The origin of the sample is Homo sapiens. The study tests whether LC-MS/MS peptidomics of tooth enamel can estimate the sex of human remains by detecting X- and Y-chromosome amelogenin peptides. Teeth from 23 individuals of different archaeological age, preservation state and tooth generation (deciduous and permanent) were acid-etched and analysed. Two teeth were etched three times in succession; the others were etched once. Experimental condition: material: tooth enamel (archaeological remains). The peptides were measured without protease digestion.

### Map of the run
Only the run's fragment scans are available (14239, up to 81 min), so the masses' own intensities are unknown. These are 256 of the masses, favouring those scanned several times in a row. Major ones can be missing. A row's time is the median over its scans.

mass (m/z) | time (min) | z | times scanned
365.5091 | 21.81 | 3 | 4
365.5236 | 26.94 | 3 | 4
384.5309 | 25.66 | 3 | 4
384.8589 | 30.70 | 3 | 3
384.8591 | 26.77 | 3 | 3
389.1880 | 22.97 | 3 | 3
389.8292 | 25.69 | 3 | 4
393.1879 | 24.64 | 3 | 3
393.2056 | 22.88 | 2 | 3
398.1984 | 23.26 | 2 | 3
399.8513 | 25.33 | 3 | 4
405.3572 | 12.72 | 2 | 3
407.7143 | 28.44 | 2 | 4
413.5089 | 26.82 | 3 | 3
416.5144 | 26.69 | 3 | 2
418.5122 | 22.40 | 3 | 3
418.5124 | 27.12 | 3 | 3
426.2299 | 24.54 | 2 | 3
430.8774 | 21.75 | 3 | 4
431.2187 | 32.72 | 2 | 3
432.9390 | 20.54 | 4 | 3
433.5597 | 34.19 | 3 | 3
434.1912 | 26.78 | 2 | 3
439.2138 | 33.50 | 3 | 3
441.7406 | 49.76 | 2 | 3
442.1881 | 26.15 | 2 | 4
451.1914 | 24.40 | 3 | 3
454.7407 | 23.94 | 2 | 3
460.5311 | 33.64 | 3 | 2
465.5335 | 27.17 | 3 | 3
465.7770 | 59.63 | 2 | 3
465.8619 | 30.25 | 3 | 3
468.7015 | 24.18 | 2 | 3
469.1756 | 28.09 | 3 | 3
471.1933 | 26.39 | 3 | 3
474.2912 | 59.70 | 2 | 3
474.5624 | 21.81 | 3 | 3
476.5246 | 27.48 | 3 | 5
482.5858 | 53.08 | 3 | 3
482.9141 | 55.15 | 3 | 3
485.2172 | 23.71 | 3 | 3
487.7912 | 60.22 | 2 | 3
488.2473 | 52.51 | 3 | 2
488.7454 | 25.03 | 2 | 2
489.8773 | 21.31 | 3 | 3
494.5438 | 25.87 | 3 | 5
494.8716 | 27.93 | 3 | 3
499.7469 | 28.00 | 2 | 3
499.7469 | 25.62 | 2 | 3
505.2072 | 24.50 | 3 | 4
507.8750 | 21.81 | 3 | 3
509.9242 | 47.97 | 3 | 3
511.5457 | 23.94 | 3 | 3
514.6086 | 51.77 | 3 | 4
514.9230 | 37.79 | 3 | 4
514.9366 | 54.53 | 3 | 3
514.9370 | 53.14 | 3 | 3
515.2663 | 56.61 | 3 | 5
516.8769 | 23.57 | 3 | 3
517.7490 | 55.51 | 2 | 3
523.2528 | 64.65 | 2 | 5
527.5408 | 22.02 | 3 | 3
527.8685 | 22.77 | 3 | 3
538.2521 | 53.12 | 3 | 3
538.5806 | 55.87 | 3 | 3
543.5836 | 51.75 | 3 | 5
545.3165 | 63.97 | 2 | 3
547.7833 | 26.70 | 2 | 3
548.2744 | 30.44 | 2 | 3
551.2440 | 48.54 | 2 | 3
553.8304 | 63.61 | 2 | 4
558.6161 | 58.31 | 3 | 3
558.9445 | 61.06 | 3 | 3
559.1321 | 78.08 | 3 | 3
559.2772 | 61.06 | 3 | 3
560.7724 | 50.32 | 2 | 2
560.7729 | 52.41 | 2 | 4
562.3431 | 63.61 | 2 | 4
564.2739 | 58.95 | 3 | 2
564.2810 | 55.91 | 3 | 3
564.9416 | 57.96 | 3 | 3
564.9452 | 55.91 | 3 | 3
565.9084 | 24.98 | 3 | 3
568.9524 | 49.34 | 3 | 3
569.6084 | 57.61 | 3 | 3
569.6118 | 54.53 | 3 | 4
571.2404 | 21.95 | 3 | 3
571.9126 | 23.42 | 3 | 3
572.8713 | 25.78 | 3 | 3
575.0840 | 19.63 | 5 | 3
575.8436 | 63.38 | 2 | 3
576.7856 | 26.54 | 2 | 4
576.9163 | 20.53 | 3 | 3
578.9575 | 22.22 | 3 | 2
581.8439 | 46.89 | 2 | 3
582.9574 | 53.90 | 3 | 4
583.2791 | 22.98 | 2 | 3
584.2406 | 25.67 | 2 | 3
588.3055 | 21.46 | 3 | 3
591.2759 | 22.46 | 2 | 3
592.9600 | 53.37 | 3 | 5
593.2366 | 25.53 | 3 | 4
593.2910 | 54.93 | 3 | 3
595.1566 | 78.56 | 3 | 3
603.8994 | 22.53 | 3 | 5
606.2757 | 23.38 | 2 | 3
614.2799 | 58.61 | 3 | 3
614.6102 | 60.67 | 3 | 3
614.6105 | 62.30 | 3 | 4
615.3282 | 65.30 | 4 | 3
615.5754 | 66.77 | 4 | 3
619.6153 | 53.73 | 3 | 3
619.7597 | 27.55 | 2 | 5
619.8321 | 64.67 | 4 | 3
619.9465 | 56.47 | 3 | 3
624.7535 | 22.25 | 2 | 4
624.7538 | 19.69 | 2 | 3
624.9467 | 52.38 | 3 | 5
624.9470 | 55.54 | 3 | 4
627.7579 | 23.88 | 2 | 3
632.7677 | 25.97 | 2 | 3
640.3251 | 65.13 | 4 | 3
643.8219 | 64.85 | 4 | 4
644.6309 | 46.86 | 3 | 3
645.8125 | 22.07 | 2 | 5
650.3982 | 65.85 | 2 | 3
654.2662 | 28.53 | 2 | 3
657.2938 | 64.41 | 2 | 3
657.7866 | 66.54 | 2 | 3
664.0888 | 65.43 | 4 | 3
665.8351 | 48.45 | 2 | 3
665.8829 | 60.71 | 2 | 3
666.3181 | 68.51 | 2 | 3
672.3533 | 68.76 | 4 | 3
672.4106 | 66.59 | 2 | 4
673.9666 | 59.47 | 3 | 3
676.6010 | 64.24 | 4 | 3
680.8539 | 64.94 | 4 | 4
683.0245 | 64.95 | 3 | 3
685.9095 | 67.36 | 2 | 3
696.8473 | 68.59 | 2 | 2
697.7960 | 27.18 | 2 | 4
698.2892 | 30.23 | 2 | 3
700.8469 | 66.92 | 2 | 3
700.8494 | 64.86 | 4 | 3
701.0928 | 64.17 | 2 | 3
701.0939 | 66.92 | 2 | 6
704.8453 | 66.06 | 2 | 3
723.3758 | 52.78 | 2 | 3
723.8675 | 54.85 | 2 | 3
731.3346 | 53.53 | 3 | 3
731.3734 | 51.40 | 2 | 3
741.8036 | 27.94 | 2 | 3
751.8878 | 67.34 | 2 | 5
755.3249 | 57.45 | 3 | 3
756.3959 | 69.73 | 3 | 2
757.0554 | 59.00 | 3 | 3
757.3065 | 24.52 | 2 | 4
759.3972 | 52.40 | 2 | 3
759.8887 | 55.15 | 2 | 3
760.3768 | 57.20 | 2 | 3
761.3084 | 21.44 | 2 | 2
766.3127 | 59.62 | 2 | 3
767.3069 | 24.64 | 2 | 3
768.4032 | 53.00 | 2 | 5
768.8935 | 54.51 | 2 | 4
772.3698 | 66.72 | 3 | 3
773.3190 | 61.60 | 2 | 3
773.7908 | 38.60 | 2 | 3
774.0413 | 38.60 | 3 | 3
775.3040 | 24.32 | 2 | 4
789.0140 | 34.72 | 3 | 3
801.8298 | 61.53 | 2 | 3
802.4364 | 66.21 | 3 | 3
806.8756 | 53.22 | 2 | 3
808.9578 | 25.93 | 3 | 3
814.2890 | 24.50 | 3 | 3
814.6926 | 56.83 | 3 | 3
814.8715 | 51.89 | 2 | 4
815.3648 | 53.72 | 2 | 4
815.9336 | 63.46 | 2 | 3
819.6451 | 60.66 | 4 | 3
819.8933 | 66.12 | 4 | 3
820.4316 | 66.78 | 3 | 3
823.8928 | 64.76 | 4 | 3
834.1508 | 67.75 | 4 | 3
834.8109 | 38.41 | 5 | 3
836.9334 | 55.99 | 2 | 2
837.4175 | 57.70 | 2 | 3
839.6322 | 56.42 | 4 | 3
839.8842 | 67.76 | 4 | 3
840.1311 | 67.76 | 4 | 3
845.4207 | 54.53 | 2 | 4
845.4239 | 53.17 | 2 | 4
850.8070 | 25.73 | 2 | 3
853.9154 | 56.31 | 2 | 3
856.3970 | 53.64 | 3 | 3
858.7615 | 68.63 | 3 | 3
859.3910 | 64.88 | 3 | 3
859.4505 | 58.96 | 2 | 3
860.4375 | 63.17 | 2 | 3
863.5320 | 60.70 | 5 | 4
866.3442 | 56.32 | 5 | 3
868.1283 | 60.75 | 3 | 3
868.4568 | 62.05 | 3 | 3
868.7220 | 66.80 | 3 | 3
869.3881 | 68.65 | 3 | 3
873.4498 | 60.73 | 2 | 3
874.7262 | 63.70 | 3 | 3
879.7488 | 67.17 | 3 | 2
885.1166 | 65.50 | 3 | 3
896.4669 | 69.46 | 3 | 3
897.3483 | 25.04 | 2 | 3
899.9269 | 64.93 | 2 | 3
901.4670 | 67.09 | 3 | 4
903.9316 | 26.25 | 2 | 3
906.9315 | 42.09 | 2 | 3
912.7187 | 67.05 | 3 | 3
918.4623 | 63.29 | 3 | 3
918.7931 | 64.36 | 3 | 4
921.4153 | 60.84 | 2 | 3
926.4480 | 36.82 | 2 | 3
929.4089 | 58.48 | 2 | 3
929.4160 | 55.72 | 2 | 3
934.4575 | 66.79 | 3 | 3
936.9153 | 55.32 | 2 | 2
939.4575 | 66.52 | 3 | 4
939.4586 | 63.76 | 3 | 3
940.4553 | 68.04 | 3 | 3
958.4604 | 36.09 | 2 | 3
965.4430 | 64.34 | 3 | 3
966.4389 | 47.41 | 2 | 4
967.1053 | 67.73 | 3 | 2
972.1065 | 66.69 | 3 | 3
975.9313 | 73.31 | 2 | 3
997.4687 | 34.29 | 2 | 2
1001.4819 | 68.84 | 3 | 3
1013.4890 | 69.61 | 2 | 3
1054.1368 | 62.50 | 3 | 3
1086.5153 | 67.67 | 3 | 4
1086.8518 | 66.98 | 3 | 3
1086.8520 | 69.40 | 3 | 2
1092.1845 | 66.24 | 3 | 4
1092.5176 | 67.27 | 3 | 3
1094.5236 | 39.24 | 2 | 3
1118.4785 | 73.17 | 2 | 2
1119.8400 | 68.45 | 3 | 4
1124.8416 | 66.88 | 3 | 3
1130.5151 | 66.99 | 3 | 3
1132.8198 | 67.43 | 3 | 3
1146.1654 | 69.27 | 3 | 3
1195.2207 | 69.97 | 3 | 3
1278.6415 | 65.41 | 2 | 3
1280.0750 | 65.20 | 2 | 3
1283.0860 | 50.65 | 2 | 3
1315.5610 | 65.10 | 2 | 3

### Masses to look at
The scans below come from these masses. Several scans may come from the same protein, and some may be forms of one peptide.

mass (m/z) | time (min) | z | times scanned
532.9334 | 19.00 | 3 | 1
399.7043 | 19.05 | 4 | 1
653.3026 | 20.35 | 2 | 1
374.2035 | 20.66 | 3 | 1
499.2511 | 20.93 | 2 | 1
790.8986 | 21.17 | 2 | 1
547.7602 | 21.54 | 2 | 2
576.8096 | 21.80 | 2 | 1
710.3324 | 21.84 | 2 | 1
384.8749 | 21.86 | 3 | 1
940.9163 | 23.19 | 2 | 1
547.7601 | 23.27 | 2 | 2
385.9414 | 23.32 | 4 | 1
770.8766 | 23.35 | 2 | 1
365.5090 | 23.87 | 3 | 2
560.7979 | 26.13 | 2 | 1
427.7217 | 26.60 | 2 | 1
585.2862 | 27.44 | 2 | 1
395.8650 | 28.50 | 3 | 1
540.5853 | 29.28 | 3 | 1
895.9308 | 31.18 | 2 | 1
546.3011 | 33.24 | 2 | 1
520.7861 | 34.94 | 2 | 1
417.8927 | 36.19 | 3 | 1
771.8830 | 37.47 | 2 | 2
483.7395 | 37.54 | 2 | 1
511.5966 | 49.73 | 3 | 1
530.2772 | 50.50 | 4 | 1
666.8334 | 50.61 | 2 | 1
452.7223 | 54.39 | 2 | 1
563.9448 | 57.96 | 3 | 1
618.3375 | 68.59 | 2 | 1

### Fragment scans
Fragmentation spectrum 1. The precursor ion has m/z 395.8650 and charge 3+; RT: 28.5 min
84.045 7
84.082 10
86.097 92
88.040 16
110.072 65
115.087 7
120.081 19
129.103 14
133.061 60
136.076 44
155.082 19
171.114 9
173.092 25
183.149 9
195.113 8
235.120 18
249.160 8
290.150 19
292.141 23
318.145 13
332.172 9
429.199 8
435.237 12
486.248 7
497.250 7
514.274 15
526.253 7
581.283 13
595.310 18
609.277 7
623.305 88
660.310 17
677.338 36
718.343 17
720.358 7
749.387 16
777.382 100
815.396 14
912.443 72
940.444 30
First choice: PPHPGHPGYIN
Confidence in the match: 0.99
Competing matches: -
Assigned peaks: 133.061 y1, 195.113 b2, 332.172 b3, 486.248 b5, 623.305 b6, 720.358 b7, 777.382 b8, 940.444 b9, 595.310 a6, 749.387 a8, 155.082 int(PG), 235.120 int(PH), 292.141 int(HPG), 318.145 int(PGY), 429.199 int(HPGH), 526.253 int(PHPGH), 609.277 int(PGHPGY), 86.097 imm. L/I, 110.072 imm. H, 136.076 imm. Y

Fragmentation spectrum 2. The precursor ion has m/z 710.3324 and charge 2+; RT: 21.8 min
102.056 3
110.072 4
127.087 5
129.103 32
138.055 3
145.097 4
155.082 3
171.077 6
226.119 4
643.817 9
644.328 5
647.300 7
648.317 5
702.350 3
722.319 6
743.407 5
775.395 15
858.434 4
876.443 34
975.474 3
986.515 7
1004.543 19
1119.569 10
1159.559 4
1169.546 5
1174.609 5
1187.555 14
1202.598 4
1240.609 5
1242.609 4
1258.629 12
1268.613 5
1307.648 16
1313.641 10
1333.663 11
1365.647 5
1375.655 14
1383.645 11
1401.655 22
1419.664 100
First choice: no reliable match

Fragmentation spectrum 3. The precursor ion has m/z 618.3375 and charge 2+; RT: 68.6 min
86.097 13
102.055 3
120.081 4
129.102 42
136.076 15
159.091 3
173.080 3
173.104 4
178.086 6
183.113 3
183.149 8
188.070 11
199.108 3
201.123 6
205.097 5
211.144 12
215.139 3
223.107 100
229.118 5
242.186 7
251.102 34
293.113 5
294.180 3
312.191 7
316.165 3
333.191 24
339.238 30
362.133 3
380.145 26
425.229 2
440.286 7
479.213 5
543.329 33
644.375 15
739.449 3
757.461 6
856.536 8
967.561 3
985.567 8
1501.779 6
First choice: SYEVLTPLKW
Confidence in the match: 0.99
Competing matches: -
Assigned peaks: 205.097 y1, 333.191 y2, 543.329 y4, 644.375 y5, 757.461 y6, 985.567 y8, 251.102 b2, 380.145 b3, 479.213 b4, 316.165 y2-NH3, 739.449 y6-H2O, 967.561 y8-H2O, 362.133 b3-H2O, 223.107 a2, 183.149 int(PL-CO), 199.108 int(TP), 201.123 int(EV-CO), 211.144 int(PL), 215.139 int(LT), 229.118 int(EV), 242.186 int(LK), 293.113 int(YE), 294.180 int(LTP-H2O), 312.191 int(LTP), 339.238 int(PLK), 440.286 int(TPLK), 86.097 imm. L/I, 102.055 imm. E, 136.076 imm. Y, 159.091 imm. W

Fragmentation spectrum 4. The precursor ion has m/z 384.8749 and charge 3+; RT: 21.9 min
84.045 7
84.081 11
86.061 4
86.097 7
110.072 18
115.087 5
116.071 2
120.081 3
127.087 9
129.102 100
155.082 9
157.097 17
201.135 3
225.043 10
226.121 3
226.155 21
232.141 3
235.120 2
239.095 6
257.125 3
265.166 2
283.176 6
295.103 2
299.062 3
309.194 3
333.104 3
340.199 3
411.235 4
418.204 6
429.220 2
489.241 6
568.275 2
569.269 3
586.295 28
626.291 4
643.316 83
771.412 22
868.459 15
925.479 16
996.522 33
First choice: GVAGPKGPAGERG
Confidence in the match: 0.99
Competing matches: -
Assigned peaks: 232.141 y2, 418.204 y4, 489.241 y5, 586.295 y6, 643.316 y7, 771.412 y8, 868.459 y9, 925.479 y10, 996.522 y11, 157.097 b2, 569.269 y6-NH3, 626.291 y7-NH3, 129.102 a2, 127.087 int(GP-CO), 155.082 int(GP), 226.155 int(PK), 283.176 int(GPK), 340.199 int(GPKG), 84.045 imm. E-H2O, 84.081 imm. K-NH3

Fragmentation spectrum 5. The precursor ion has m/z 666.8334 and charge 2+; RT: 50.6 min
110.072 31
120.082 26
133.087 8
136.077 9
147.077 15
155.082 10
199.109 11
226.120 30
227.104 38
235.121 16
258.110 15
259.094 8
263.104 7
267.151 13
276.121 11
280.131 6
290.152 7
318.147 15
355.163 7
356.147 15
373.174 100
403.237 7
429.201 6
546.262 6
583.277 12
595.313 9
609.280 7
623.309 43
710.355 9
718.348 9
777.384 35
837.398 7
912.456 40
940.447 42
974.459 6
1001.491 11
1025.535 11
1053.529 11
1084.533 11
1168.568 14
Against scan 1, this peptide measures about 147.08 Da heavier. Recurring here: scan 1's b6, b8 and b9.
First choice: PPHPGHPGYINF
Confidence in the match: 0.90
Competing matches: -
Assigned peaks: 280.131 y2, 710.355 y6, 1001.491 y9, 623.309 b6, 777.384 b8, 940.447 b9, 1053.529 b10, 263.104 y2-NH3, 595.313 a6, 912.456 a9, 1025.535 a10, 318.147 int(PGY), 429.201 int(HPGH), 609.280 int(PGHPGY), 110.072 imm. H, 120.082 imm. F, 136.077 imm. Y

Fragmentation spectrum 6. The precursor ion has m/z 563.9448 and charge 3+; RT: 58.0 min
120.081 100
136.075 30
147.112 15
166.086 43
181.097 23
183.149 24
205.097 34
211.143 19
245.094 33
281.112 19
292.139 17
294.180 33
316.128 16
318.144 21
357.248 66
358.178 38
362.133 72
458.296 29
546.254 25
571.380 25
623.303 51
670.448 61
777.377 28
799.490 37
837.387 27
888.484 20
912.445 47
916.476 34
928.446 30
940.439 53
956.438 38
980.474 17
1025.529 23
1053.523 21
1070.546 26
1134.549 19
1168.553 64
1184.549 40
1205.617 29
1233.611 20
First choice: M(ox)PLPPHPGHPGYINF
Confidence in the match: 0.90
Competing matches: -
Assigned peaks: 166.086 y1, 245.094 b2, 358.178 b3, 980.474 b9, 1134.549 b11, 181.097 b2-CH4SO, 294.180 b3-CH4SO, 916.476 b9-CH4SO, 1070.546 b11-CH4SO, 1233.611 b12-CH4SO, 292.139 int(HPG), 318.144 int(PGY), 623.303 int(PPHPGH), 120.081 imm. F, 136.075 imm. Y

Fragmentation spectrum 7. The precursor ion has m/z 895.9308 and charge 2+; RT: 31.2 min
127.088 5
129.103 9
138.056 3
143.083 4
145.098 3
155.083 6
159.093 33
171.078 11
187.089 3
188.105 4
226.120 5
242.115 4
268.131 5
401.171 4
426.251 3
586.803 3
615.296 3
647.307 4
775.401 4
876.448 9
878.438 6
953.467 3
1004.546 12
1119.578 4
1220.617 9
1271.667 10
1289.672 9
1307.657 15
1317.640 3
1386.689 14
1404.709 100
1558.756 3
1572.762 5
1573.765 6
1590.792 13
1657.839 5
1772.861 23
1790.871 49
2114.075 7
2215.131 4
First choice: EAWPSTDKTKREEVD
Confidence in the match: 0.99
Competing matches: -
Assigned peaks: 647.307 y5, 775.401 y6, 876.448 y7, 1004.546 y8, 1119.578 y9, 1220.617 y10, 1307.657 y11, 1404.709 y12, 1590.792 y13, 1558.756 b13, 1657.839 b14, 1386.689 y12-H2O, 1572.762 y13-H2O, 1573.765 y13-NH3, 1790.871 precursor, 401.171 int(PSTD), 159.093 imm. W

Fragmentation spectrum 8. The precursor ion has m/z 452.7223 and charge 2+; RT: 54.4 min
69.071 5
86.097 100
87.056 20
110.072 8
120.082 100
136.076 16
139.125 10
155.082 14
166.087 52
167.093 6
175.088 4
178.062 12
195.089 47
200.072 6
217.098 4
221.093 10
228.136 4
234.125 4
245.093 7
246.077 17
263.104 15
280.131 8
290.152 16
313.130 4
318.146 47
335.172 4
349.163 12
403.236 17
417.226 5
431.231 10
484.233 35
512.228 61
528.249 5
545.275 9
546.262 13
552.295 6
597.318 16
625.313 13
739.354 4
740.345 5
Compared with scan 5, this peptide measures about 428.22 Da lighter. Shared peaks include scan 5's y2. Moved by the same mass: scan 5's b6 to 195.089 (b2 here), b8 to 349.163 (b4 here), b9 to 512.228 (b5 here), b10 to 625.313 (b6 here).
First choice: GHPGYINF
Confidence in the match: 0.98
Competing matches: -
Assigned peaks: 166.087 y1, 280.131 y2, 195.089 b2, 349.163 b4, 175.088 b4++, 512.228 b5, 625.313 b6, 739.354 b7, 263.104 y2-NH3, 167.093 a2, 484.233 a5, 597.318 a6, 155.082 int(PG), 221.093 int(GY), 228.136 int(IN), 318.146 int(PGY), 431.231 int(PGYI), 545.275 int(PGYIN), 86.097 imm. L/I, 87.056 imm. N, 110.072 imm. H, 120.082 imm. F, 136.076 imm. Y

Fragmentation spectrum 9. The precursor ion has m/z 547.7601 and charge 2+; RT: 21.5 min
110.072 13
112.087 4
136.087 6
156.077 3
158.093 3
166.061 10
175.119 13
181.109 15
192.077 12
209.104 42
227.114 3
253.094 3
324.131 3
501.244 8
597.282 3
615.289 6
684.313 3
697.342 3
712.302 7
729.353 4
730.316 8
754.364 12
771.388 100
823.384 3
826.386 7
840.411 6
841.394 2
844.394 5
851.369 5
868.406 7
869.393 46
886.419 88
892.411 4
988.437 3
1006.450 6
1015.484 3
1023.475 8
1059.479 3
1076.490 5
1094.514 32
First choice: AHDGGRYYR
Confidence in the match: 0.99
Competing matches: -
Assigned peaks: 175.119 y1, 501.244 y3, 771.388 y6, 886.419 y7, 1023.475 y8, 209.104 b2, 324.131 b3, 158.093 y1-NH3, 697.342 y5-NH3, 754.364 y6-NH3, 868.406 y7-H2O, 869.393 y7-NH3, 1006.450 y8-NH3, 181.109 a2, 1094.514 precursor, 253.094 int(HD), 110.072 imm. H, 112.087 imm. R-NH3

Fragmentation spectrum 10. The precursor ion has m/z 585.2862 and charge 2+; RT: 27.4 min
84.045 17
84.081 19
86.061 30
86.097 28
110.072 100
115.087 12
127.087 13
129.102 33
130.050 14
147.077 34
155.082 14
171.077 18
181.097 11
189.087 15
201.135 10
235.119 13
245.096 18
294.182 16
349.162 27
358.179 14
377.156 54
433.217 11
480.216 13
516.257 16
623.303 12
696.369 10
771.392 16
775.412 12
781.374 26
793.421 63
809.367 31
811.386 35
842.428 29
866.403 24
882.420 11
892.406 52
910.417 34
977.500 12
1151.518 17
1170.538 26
First choice: (pyro)-QQHPPTHTLQ
Confidence in the match: 0.99
Competing matches: -
Assigned peaks: 147.077 y1, 696.369 y6, 793.421 y7, 377.156 b3, 809.367 b7, 910.417 b8, 130.050 y1-NH3, 775.412 y7-H2O, 892.406 b8-H2O, 84.045 a1, 349.162 a3, 781.374 a7, 882.420 a8, 235.119 int(HP), 433.217 int(HPPT), 86.097 imm. L/I, 110.072 imm. H

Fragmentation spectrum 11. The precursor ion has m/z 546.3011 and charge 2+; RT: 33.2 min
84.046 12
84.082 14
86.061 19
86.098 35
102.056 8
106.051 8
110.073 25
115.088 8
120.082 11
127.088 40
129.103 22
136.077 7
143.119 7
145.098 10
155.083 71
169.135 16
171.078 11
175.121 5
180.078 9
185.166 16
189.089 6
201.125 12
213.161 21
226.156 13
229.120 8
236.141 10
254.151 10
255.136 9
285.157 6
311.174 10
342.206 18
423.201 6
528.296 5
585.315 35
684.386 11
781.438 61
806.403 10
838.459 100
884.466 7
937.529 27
First choice: GPVGPVGARGPAG
Confidence in the match: 0.99
Competing matches: -
Assigned peaks: 528.296 y6, 585.315 y7, 684.386 y8, 781.438 y9, 838.459 y10, 937.529 y11, 155.083 b2, 254.151 b3, 311.174 b4, 236.141 b3-H2O, 127.088 a2, 226.156 a3

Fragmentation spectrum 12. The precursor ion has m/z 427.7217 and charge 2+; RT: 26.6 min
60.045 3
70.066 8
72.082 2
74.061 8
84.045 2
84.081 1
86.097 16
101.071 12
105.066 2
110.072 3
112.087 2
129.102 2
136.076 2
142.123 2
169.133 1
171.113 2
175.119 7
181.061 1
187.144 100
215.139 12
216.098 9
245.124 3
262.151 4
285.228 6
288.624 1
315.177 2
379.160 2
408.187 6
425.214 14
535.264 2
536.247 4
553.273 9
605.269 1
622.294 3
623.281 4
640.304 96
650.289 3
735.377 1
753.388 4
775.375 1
First choice: TLSQYSR
Confidence in the match: 0.90
Competing matches: -
Assigned peaks: 175.119 y1, 262.151 y2, 425.214 y3, 553.273 y4, 640.304 y5, 753.388 y6, 215.139 b2, 245.124 y2-NH3, 408.187 y3-NH3, 535.264 y4-H2O, 536.247 y4-NH3, 622.294 y5-H2O, 623.281 y5-NH3, 735.377 y6-H2O, 74.061 a1, 187.144 a2, 216.098 int(SQ), 379.160 int(SQY), 60.045 imm. S, 84.045 imm. Q-NH3, 86.097 imm. L/I, 101.071 imm. Q, 112.087 imm. R-NH3, 136.076 imm. Y

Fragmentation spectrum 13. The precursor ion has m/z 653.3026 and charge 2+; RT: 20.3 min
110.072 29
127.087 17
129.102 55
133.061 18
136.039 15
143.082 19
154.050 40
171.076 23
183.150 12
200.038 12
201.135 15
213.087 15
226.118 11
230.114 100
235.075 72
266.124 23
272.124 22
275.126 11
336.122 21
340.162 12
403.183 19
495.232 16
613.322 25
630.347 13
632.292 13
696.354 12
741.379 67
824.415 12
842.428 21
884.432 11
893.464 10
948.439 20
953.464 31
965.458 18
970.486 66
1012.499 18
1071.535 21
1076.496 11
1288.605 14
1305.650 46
First choice: SM(ox)TPIQHHQPN
Confidence in the match: 0.99
Competing matches: -
Assigned peaks: 133.061 y1, 230.114 y2, 495.232 y4, 632.292 y5, 970.486 y8, 1071.535 y9, 235.075 b2, 336.122 b3, 948.439 b8, 1076.496 b9, 213.087 y2-NH3, 340.162 y3-H2O, 953.464 y8-NH3, 171.076 b2-CH4SO, 272.124 b3-CH4SO, 1012.499 b9-CH4SO, 226.118 int(QP), 266.124 int(QH), 275.126 int(HH), 403.183 int(QHH), 613.322 int(PIQHH), 741.379 int(PIQHHQ), 110.072 imm. H

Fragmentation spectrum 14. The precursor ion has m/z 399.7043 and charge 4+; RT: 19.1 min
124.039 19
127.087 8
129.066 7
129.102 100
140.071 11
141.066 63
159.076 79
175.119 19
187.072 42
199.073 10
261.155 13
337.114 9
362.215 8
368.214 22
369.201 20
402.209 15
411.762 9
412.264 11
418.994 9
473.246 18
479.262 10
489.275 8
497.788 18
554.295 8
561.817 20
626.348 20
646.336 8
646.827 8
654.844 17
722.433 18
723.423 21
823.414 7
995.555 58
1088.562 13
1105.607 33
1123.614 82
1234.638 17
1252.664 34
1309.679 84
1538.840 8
First choice: GETGEQGDRGIKGHR-(amid)
Confidence in the match: 0.99
Competing matches: -
Assigned peaks: 368.214 y3, 411.762 y7++, 497.788 y9++, 561.817 y10++, 654.844 y12++, 187.072 b2, 489.275 y9-NH3++, 1105.607 y10-NH3, 1234.638 y11-NH3, 646.336 y12-NH3++, 159.076 a2

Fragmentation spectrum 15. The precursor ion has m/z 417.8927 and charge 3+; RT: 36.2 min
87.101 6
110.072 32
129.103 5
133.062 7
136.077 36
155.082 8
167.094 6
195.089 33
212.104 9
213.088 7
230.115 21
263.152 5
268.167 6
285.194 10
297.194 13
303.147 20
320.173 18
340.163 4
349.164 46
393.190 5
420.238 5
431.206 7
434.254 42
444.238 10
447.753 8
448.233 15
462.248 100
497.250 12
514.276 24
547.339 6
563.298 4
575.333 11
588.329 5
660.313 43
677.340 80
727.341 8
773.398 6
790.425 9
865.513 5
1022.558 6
First choice: HGPGLIYRQPN
Confidence in the match: 0.99
Competing matches: -
Assigned peaks: 133.062 y1, 230.115 y2, 514.276 y4, 677.340 y5, 790.425 y6, 195.089 b2, 349.164 b4, 462.248 b5, 575.333 b6, 447.753 b8++, 1022.558 b9, 212.104 y2-H2O, 213.088 y2-NH3, 340.163 y3-H2O, 497.250 y4-NH3, 660.313 y5-NH3, 773.398 y6-NH3, 444.238 b5-H2O, 167.094 a2, 434.254 a5, 547.339 a6, 155.082 int(GP), 268.167 int(PGL), 320.173 int(YR), 448.233 int(YRQ), 110.072 imm. H, 136.077 imm. Y

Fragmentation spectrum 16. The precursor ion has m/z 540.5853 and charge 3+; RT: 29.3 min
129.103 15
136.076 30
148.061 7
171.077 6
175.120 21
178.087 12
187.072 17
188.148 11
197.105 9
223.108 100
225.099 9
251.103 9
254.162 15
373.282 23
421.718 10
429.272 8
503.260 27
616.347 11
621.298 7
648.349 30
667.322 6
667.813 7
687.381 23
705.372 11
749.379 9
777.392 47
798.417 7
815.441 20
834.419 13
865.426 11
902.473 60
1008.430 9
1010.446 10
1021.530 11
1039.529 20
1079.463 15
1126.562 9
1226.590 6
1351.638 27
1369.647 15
First choice: SYENSHSQAINVDR
Confidence in the match: 0.99
Competing matches: -
Assigned peaks: 175.120 y1, 503.260 y4, 616.347 y5, 687.381 y6, 815.441 y7, 902.473 y8, 1039.529 y9, 1126.562 y10, 1369.647 y12, 251.103 b2, 798.417 y7-NH3, 1021.530 y9-H2O, 1351.638 y12-H2O, 223.108 a2, 197.105 int(SH-CO), 225.099 int(SH), 136.076 imm. Y

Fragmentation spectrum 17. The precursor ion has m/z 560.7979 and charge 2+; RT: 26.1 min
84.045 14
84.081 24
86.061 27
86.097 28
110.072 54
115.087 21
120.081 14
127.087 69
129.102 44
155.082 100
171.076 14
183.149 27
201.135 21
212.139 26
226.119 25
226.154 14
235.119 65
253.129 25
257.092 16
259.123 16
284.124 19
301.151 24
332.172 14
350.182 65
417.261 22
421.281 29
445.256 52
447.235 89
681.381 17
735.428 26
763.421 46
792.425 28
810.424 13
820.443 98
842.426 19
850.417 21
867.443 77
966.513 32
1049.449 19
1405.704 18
First choice: GPVGARGPAGPQG
Confidence in the match: 0.90
Competing matches: -
Assigned peaks: 301.151 y3, 810.424 y9, 867.443 y10, 966.513 y11, 155.082 b2, 763.421 b9, 820.443 b10, 284.124 y3-NH3, 850.417 y10-NH3, 127.087 a2, 226.154 a3, 735.428 a9, 226.119 int(GPA), 84.045 imm. Q-NH3

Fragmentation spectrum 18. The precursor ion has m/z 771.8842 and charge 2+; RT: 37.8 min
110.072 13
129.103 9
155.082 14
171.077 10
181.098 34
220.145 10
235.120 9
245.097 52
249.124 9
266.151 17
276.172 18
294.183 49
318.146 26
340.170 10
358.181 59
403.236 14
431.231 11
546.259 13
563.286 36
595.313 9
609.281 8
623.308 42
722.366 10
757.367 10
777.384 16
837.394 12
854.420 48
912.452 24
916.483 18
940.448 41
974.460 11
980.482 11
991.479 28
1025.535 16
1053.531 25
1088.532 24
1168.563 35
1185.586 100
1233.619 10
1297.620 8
Compared with scan 6, the neutral mass is about 147.06 Da lighter. Recurring here: scan 6's b2, b3 and b9.
First choice: M(ox)PLPPHPGHPGYIN
Confidence in the match: 0.99
Competing matches: -
Assigned peaks: 563.286 y5, 757.367 y7, 854.420 y8, 991.479 y9, 1088.532 y10, 1185.586 y11, 245.097 b2, 358.181 b3, 980.482 b9, 1297.620 b12, 546.259 y5-NH3, 837.394 y8-NH3, 974.460 y9-NH3, 1168.563 y11-NH3, 181.098 b2-CH4SO, 294.183 b3-CH4SO, 340.170 b3-H2O, 916.483 b9-CH4SO, 1233.619 b12-CH4SO, 155.082 int(PG), 235.120 int(PH), 318.146 int(PGY), 431.231 int(PGYI), 609.281 int(PGHPGY), 623.308 int(PPHPGH), 110.072 imm. H

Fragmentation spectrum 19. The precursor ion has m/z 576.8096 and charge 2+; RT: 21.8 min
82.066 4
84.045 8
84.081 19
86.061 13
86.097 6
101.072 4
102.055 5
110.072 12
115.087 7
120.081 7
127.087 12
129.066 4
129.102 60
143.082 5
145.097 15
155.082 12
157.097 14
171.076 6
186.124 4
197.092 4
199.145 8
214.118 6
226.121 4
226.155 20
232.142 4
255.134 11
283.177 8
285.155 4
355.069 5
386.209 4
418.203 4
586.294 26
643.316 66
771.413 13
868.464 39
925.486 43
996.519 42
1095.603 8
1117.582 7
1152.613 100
Same neutral mass as scan 4, in a different charge state and at about the same time. Shared peaks include that scan's y2, y4, y6, y7, y8, y9, y10 and y11.
First choice: GVAGPKGPAGERG
Confidence in the match: 0.99
Competing matches: -
Assigned peaks: 232.142 y2, 418.203 y4, 586.294 y6, 643.316 y7, 771.413 y8, 386.209 y8++, 868.464 y9, 925.486 y10, 996.519 y11, 157.097 b2, 285.155 b4, 129.102 a2, 1152.613 precursor, 101.072 int(AG-CO), 127.087 int(GP-CO), 129.066 int(AG), 155.082 int(GP), 186.124 int(KG), 226.121 int(AGP), 226.155 int(PK), 283.177 int(GPK), 84.045 imm. E-H2O, 84.081 imm. K-NH3, 102.055 imm. E

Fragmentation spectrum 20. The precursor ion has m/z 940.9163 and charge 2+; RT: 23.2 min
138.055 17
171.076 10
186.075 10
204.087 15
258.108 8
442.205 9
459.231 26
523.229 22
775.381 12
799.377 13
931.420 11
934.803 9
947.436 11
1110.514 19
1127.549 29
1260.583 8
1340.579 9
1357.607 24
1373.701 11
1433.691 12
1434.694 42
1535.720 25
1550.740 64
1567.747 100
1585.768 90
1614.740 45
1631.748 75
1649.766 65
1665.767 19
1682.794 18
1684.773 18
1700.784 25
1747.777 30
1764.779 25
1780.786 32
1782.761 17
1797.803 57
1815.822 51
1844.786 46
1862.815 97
First choice: unassigned

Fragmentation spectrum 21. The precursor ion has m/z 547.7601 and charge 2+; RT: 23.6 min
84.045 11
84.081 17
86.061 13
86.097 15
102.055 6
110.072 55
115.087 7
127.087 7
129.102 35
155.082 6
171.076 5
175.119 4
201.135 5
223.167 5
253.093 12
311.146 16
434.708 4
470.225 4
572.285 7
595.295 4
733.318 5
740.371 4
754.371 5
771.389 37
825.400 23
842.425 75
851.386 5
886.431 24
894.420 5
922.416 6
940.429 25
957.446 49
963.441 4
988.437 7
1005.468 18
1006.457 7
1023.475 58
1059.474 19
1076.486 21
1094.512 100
First choice: HDGGRYYRA
Confidence in the match: 0.99
Competing matches: -
Assigned peaks: 572.285 y4, 842.425 y7, 957.446 y8, 253.093 b2, 1005.468 b8, 825.400 y7-NH3, 940.429 y8-NH3, 470.225 y8-H2O++, 988.437 b8-NH3, 1094.512 precursor, 110.072 imm. H

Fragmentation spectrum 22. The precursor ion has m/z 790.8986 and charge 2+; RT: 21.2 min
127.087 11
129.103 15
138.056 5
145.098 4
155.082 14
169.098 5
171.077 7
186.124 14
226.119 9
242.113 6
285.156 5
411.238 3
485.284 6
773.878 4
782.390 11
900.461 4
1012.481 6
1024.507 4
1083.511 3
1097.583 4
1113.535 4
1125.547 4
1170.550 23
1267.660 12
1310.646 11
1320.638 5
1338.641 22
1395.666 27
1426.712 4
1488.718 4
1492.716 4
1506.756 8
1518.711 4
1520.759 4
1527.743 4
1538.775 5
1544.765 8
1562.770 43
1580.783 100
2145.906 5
First choice: GPAGKSGDRGETGPAGPA-(amid)
Confidence in the match: 0.90
Competing matches: -
Assigned peaks: 186.124 y2, 1083.511 y12, 1426.712 y16, 155.082 b2, 226.119 b3, 411.238 b5, 1012.481 b11, 1113.535 b12, 1170.550 b13, 1338.641 b15, 1395.666 b16, 1492.716 b17, 1320.638 b15-H2O, 127.087 a2, 1310.646 a15, 1580.783 precursor

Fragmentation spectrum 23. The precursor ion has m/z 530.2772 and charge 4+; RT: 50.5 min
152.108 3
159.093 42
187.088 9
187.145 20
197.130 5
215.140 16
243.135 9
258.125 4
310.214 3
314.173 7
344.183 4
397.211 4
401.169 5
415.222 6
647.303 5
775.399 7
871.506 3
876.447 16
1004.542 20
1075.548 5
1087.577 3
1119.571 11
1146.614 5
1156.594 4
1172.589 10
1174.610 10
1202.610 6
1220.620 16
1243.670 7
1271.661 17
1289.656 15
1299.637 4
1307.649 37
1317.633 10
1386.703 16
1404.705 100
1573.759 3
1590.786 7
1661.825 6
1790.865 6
Against scan 7, this peptide measures about 327.23 Da heavier. The peaks in common include that scan's y6, y7, y8, y9, y10, y11, y12 and y13.
First choice: LTLEAWPSTDKTKREEVD
Confidence in the match: 0.90
Competing matches: -
Assigned peaks: 647.303 y5, 775.399 y6, 876.447 y7, 1004.542 y8, 1119.571 y9, 1220.620 y10, 1307.649 y11, 1404.705 y12, 1590.786 y13, 1661.825 y14, 1790.865 y15, 215.140 b2, 1202.610 y10-H2O, 1386.703 y12-H2O, 1573.759 y13-NH3, 197.130 b2-H2O, 310.214 b3-H2O, 187.145 a2, 243.135 int(LE), 258.125 int(AW), 314.173 int(LEA), 344.183 int(TLE), 401.169 int(PSTD), 415.222 int(TLEA), 159.093 imm. W

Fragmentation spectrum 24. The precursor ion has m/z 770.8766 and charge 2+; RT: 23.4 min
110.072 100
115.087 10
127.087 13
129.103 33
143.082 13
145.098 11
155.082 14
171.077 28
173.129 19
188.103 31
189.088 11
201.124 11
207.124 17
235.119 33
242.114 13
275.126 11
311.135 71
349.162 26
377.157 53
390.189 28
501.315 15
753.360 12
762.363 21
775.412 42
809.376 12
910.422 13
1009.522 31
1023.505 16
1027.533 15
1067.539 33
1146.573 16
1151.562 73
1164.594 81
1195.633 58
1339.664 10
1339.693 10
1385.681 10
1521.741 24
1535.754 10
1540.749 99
Against scan 10, this peptide measures about 371.18 Da heavier. Shared peaks include that scan's b3, b7 and b8. Moved by the same mass: scan 10's y6 to 1067.539 (y9 here), y7 to 1164.594 (y10 here).
First choice: (pyro)-QQHPPTHTLQPHH
Confidence in the match: 0.99
Competing matches: -
Assigned peaks: 390.189 y3, 1067.539 y9, 1164.594 y10, 377.157 b3, 809.376 b7, 910.422 b8, 1023.505 b9, 1151.562 b10, 1385.681 b12, 275.126 y2-H2O, 1146.573 y10-H2O, 349.162 a3, 762.363 precursor-NH3++, 1540.749 precursor, 207.124 int(HP-CO), 235.119 int(HP), 110.072 imm. H

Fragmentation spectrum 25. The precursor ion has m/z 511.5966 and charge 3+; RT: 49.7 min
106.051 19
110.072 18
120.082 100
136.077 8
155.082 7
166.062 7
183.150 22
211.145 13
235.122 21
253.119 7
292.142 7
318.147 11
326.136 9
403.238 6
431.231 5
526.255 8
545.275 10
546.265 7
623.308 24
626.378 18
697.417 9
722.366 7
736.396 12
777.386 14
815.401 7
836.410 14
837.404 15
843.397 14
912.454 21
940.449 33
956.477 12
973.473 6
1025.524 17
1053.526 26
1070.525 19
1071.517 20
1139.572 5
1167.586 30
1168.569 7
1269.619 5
First choice: LPPHPGHPGYINFS
Confidence in the match: 0.90
Competing matches: -
Assigned peaks: 106.051 y1, 253.119 y2, 211.145 b2, 736.396 b7, 1053.526 b10, 973.473 y9-H2O, 1070.525 y10-H2O, 183.150 a2, 292.142 int(HPG), 318.147 int(PGY), 431.231 int(PGYI), 526.255 int(PHPGH), 545.275 int(PGYIN), 623.308 int(PPHPGH), 110.072 imm. H, 120.082 imm. F, 136.077 imm. Y

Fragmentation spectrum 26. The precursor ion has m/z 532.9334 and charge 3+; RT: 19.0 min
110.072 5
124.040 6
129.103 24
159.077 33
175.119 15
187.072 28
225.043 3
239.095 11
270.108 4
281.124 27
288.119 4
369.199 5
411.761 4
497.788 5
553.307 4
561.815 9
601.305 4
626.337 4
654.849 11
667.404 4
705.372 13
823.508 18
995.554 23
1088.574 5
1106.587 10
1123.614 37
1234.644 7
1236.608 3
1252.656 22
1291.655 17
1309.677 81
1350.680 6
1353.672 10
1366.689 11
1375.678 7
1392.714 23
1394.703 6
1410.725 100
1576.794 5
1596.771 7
First choice: GETGEQGDRGIKGHR
Confidence in the match: 0.99
Competing matches: -
Assigned peaks: 175.119 y1, 369.199 y3, 667.404 y6, 823.508 y7, 995.554 y9, 1123.614 y10, 1252.656 y11, 1309.677 y12, 1410.725 y13, 187.072 b2, 288.119 b3, 1106.587 y10-NH3, 553.307 y10-H2O++, 1234.644 y11-H2O, 1291.655 y12-H2O, 1392.714 y13-H2O, 270.108 b3-H2O, 159.077 a2, 110.072 imm. H

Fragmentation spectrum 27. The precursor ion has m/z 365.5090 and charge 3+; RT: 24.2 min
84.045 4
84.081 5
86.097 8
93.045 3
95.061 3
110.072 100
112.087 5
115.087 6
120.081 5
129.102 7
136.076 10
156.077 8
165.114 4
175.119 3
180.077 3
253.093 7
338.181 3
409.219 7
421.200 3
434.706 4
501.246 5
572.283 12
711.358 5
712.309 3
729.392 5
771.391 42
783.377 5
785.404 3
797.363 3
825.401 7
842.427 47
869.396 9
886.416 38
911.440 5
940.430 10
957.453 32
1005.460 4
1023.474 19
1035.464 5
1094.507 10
The same neutral mass as scan 21, in a different charge state. Shared peaks include scan 21's b2, b8, y4, y7 and y8.
First choice: HDGGRYYRA
Confidence in the match: 0.99
Competing matches: -
Assigned peaks: 409.219 y3, 572.283 y4, 785.404 y6, 842.427 y7, 957.453 y8, 253.093 b2, 1005.460 b8, 711.358 y5-NH3, 825.401 y7-NH3, 940.430 y8-NH3, 1094.507 precursor, 110.072 imm. H, 112.087 imm. R-NH3, 136.076 imm. Y

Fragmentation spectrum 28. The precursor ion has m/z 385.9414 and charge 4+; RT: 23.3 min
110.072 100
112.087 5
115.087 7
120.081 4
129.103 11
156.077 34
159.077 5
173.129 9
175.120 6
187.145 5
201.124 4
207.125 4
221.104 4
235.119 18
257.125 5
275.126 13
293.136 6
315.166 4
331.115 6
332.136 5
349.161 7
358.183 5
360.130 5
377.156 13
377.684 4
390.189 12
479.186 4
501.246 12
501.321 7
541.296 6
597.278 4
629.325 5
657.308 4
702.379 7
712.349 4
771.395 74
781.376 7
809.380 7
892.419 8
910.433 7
The same neutral mass as scan 24, at another charge and at about the same time. The peaks in common include that scan's b3, b7, b8 and y3.
First choice: (pyro)-QQHPPTHTLQPHH
Confidence in the match: 0.99
Competing matches: -
Assigned peaks: 156.077 y1, 293.136 y2, 390.189 y3, 377.156 b3, 809.380 b7, 910.433 b8, 275.126 y2-H2O, 358.183 y6-NH3++, 360.130 b3-NH3, 892.419 b8-H2O, 349.161 a3, 781.376 a7, 207.125 int(HP-CO), 235.119 int(HP), 110.072 imm. H

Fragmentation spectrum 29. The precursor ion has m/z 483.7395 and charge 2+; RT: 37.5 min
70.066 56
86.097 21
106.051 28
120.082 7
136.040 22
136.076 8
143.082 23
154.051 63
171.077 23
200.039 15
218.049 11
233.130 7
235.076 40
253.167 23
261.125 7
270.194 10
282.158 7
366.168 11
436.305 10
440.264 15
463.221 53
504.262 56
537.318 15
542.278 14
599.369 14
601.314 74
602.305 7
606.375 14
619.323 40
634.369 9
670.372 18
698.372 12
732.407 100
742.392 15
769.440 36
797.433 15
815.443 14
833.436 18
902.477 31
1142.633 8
First choice: SM(ox)IRPPYS
Confidence in the match: 0.99
Competing matches: -
Assigned peaks: 106.051 y1, 366.168 y3, 463.221 y4, 619.323 y5, 732.407 y6, 235.076 b2, 504.262 b4, 601.314 b5, 698.372 b6, 815.443 y7-CH4SO, 171.077 b2-CH4SO, 440.264 b4-CH4SO, 537.318 b5-CH4SO, 634.369 b6-CH4SO, 797.433 b7-CH4SO, 670.372 a6, 233.130 int(PY-CO), 261.125 int(PY), 270.194 int(IR), 70.066 imm. P, 86.097 imm. L/I, 136.076 imm. Y

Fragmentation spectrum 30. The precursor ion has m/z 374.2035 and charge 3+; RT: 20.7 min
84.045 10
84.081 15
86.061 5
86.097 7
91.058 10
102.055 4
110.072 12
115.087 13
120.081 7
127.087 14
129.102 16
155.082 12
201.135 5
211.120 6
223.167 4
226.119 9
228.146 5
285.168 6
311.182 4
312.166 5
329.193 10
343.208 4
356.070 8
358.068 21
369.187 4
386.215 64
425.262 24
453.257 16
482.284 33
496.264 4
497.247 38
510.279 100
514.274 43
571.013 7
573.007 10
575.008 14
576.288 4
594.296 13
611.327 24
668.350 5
First choice: ARGPAGPQGPRG
Confidence in the match: 0.99
Competing matches: -
Assigned peaks: 329.193 y3, 386.215 y4, 514.274 y5, 611.327 y6, 668.350 y7, 228.146 b2, 285.168 b3, 453.257 b5, 510.279 b6, 311.182 y3-H2O, 312.166 y3-NH3, 369.187 y4-NH3, 497.247 y5-NH3, 594.296 y6-NH3, 211.120 b2-NH3, 425.262 a5, 482.284 a6, 127.087 int(GP-CO), 155.082 int(GP), 226.119 int(PQ), 84.045 imm. Q-NH3

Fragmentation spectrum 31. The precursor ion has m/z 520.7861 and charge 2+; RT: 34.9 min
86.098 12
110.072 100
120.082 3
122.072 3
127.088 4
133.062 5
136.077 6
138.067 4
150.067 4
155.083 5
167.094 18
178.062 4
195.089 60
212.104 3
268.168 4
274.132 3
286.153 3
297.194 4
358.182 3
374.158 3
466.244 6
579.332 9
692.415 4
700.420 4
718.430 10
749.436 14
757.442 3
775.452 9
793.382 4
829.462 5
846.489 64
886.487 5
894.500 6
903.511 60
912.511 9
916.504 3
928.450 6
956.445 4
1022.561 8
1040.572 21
Compared with scan 15, this peptide measures about 211.10 Da lighter. Recurring here: that scan's b2. Moved by the same mass: that scan's y5 to 466.244 (y3 here), y6 to 579.332 (y4 here).
First choice: HGPGLIYRQ
Confidence in the match: 0.99
Competing matches: -
Assigned peaks: 466.244 y3, 579.332 y4, 692.415 y5, 749.436 y6, 846.489 y7, 903.511 y8, 195.089 b2, 894.500 b8, 286.153 y2-NH3, 829.462 y7-NH3, 886.487 y8-NH3, 274.132 b3-H2O, 167.094 a2, 1040.572 precursor, 127.088 int(GP-CO), 155.083 int(GP), 212.104 int(GPG), 268.168 int(PGL), 700.420 int(PGLIYR), 86.098 imm. L/I, 110.072 imm. H, 136.077 imm. Y

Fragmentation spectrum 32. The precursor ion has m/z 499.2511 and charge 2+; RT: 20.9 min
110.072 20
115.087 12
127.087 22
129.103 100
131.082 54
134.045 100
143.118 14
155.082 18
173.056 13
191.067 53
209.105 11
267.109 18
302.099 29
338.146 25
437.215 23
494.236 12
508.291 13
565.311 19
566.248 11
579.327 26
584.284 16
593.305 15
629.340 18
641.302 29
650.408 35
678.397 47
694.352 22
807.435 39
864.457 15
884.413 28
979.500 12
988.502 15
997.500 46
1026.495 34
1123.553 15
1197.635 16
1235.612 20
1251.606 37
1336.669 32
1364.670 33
First choice: LKEHAVEGD
Confidence in the match: 0.99
Competing matches: -
Assigned peaks: 134.045 y1, 191.067 y2, 884.413 y8, 508.291 b4, 579.327 b5, 678.397 b6, 807.435 b7, 864.457 b8, 173.056 y2-H2O, 302.099 y3-H2O, 997.500 precursor, 338.146 int(EHA), 437.215 int(EHAV), 110.072 imm. H

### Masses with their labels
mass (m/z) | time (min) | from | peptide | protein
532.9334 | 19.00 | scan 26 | GETGEQGDRGIKGHR | COL1A1
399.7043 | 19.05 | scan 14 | GETGEQGDRGIKGHR-(amid) | COL1A1
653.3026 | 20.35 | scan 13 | SM(ox)TPIQHHQPN | AMELX
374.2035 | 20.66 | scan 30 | ARGPAGPQGPRG | COL1A1
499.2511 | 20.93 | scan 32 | LKEHAVEGD | AHSG
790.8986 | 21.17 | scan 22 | GPAGKSGDRGETGPAGPA-(amid) | COL1A1
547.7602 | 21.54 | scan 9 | AHDGGRYYR | COL1A1
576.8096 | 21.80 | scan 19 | GVAGPKGPAGERG | COL1A1
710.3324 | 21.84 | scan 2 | not assigned | -
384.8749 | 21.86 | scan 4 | GVAGPKGPAGERG | COL1A1
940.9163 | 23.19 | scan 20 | not assigned | -
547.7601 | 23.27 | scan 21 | HDGGRYYRA | COL1A1
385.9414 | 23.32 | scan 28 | (pyro)-QQHPPTHTLQPHH | AMELX
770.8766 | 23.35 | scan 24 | (pyro)-QQHPPTHTLQPHH | AMELX
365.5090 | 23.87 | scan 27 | HDGGRYYRA | COL1A1
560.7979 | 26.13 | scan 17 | GPVGARGPAGPQG | COL1A1
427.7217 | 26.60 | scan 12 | TLSQYSR | -
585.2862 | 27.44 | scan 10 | (pyro)-QQHPPTHTLQ | AMELX
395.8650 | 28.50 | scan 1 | PPHPGHPGYIN | AMELX (or a close relative)
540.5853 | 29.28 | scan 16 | SYENSHSQAINVDR | AMELY
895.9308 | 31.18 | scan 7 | EAWPSTDKTKREEVD | AMELX
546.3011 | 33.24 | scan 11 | GPVGPVGARGPAG | COL1A1
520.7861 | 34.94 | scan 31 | HGPGLIYRQ | AHSG
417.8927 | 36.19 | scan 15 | HGPGLIYRQPN | AHSG
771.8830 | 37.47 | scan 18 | M(ox)PLPPHPGHPGYIN | AMELX (or a close relative)
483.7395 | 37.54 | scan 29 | SM(ox)IRPPYS | AMELY
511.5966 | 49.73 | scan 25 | LPPHPGHPGYINFS | AMELX (or a close relative)
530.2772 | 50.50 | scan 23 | LTLEAWPSTDKTKREEVD | AMELX
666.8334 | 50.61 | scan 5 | PPHPGHPGYINF | AMELX (or a close relative)
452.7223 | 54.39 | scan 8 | GHPGYINF | AMELX (or a close relative)
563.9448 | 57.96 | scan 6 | M(ox)PLPPHPGHPGYINF | AMELX (or a close relative)
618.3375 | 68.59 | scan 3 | SYEVLTPLKW | AMELX

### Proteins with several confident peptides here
- Scans 1, 3, 5, 6, 7, 8, 10, 13, 18, 23, 24, 25 and 28: 12 peptides of Amelogenin, X isoform (AMELX, Q99217). These scans cover residues 17-41, 71-83, 108-118 and 174-191 of its 191 residues. 6 of the peptides could also come from a close relative.
- Scans 4, 9, 11, 14, 17, 19, 21, 22, 26, 27 and 30: 8 peptides of Collagen alpha-1(I) chain (COL1A1, P02452). These scans cover residues 500-512, 1058-1094, 1097-1111 and 1209-1218 of its 1464 residues.
- Scans 15, 31 and 32: 3 peptides of Alpha-2-HS-glycoprotein (AHSG, P02765). These scans cover residues 21-31 and 105-113 of its 367 residues.
- Scans 16 and 29: 2 peptides of Amelogenin, Y isoform (AMELY, Q99218). These scans cover residues 32-45 and 58-65 of its 206 residues.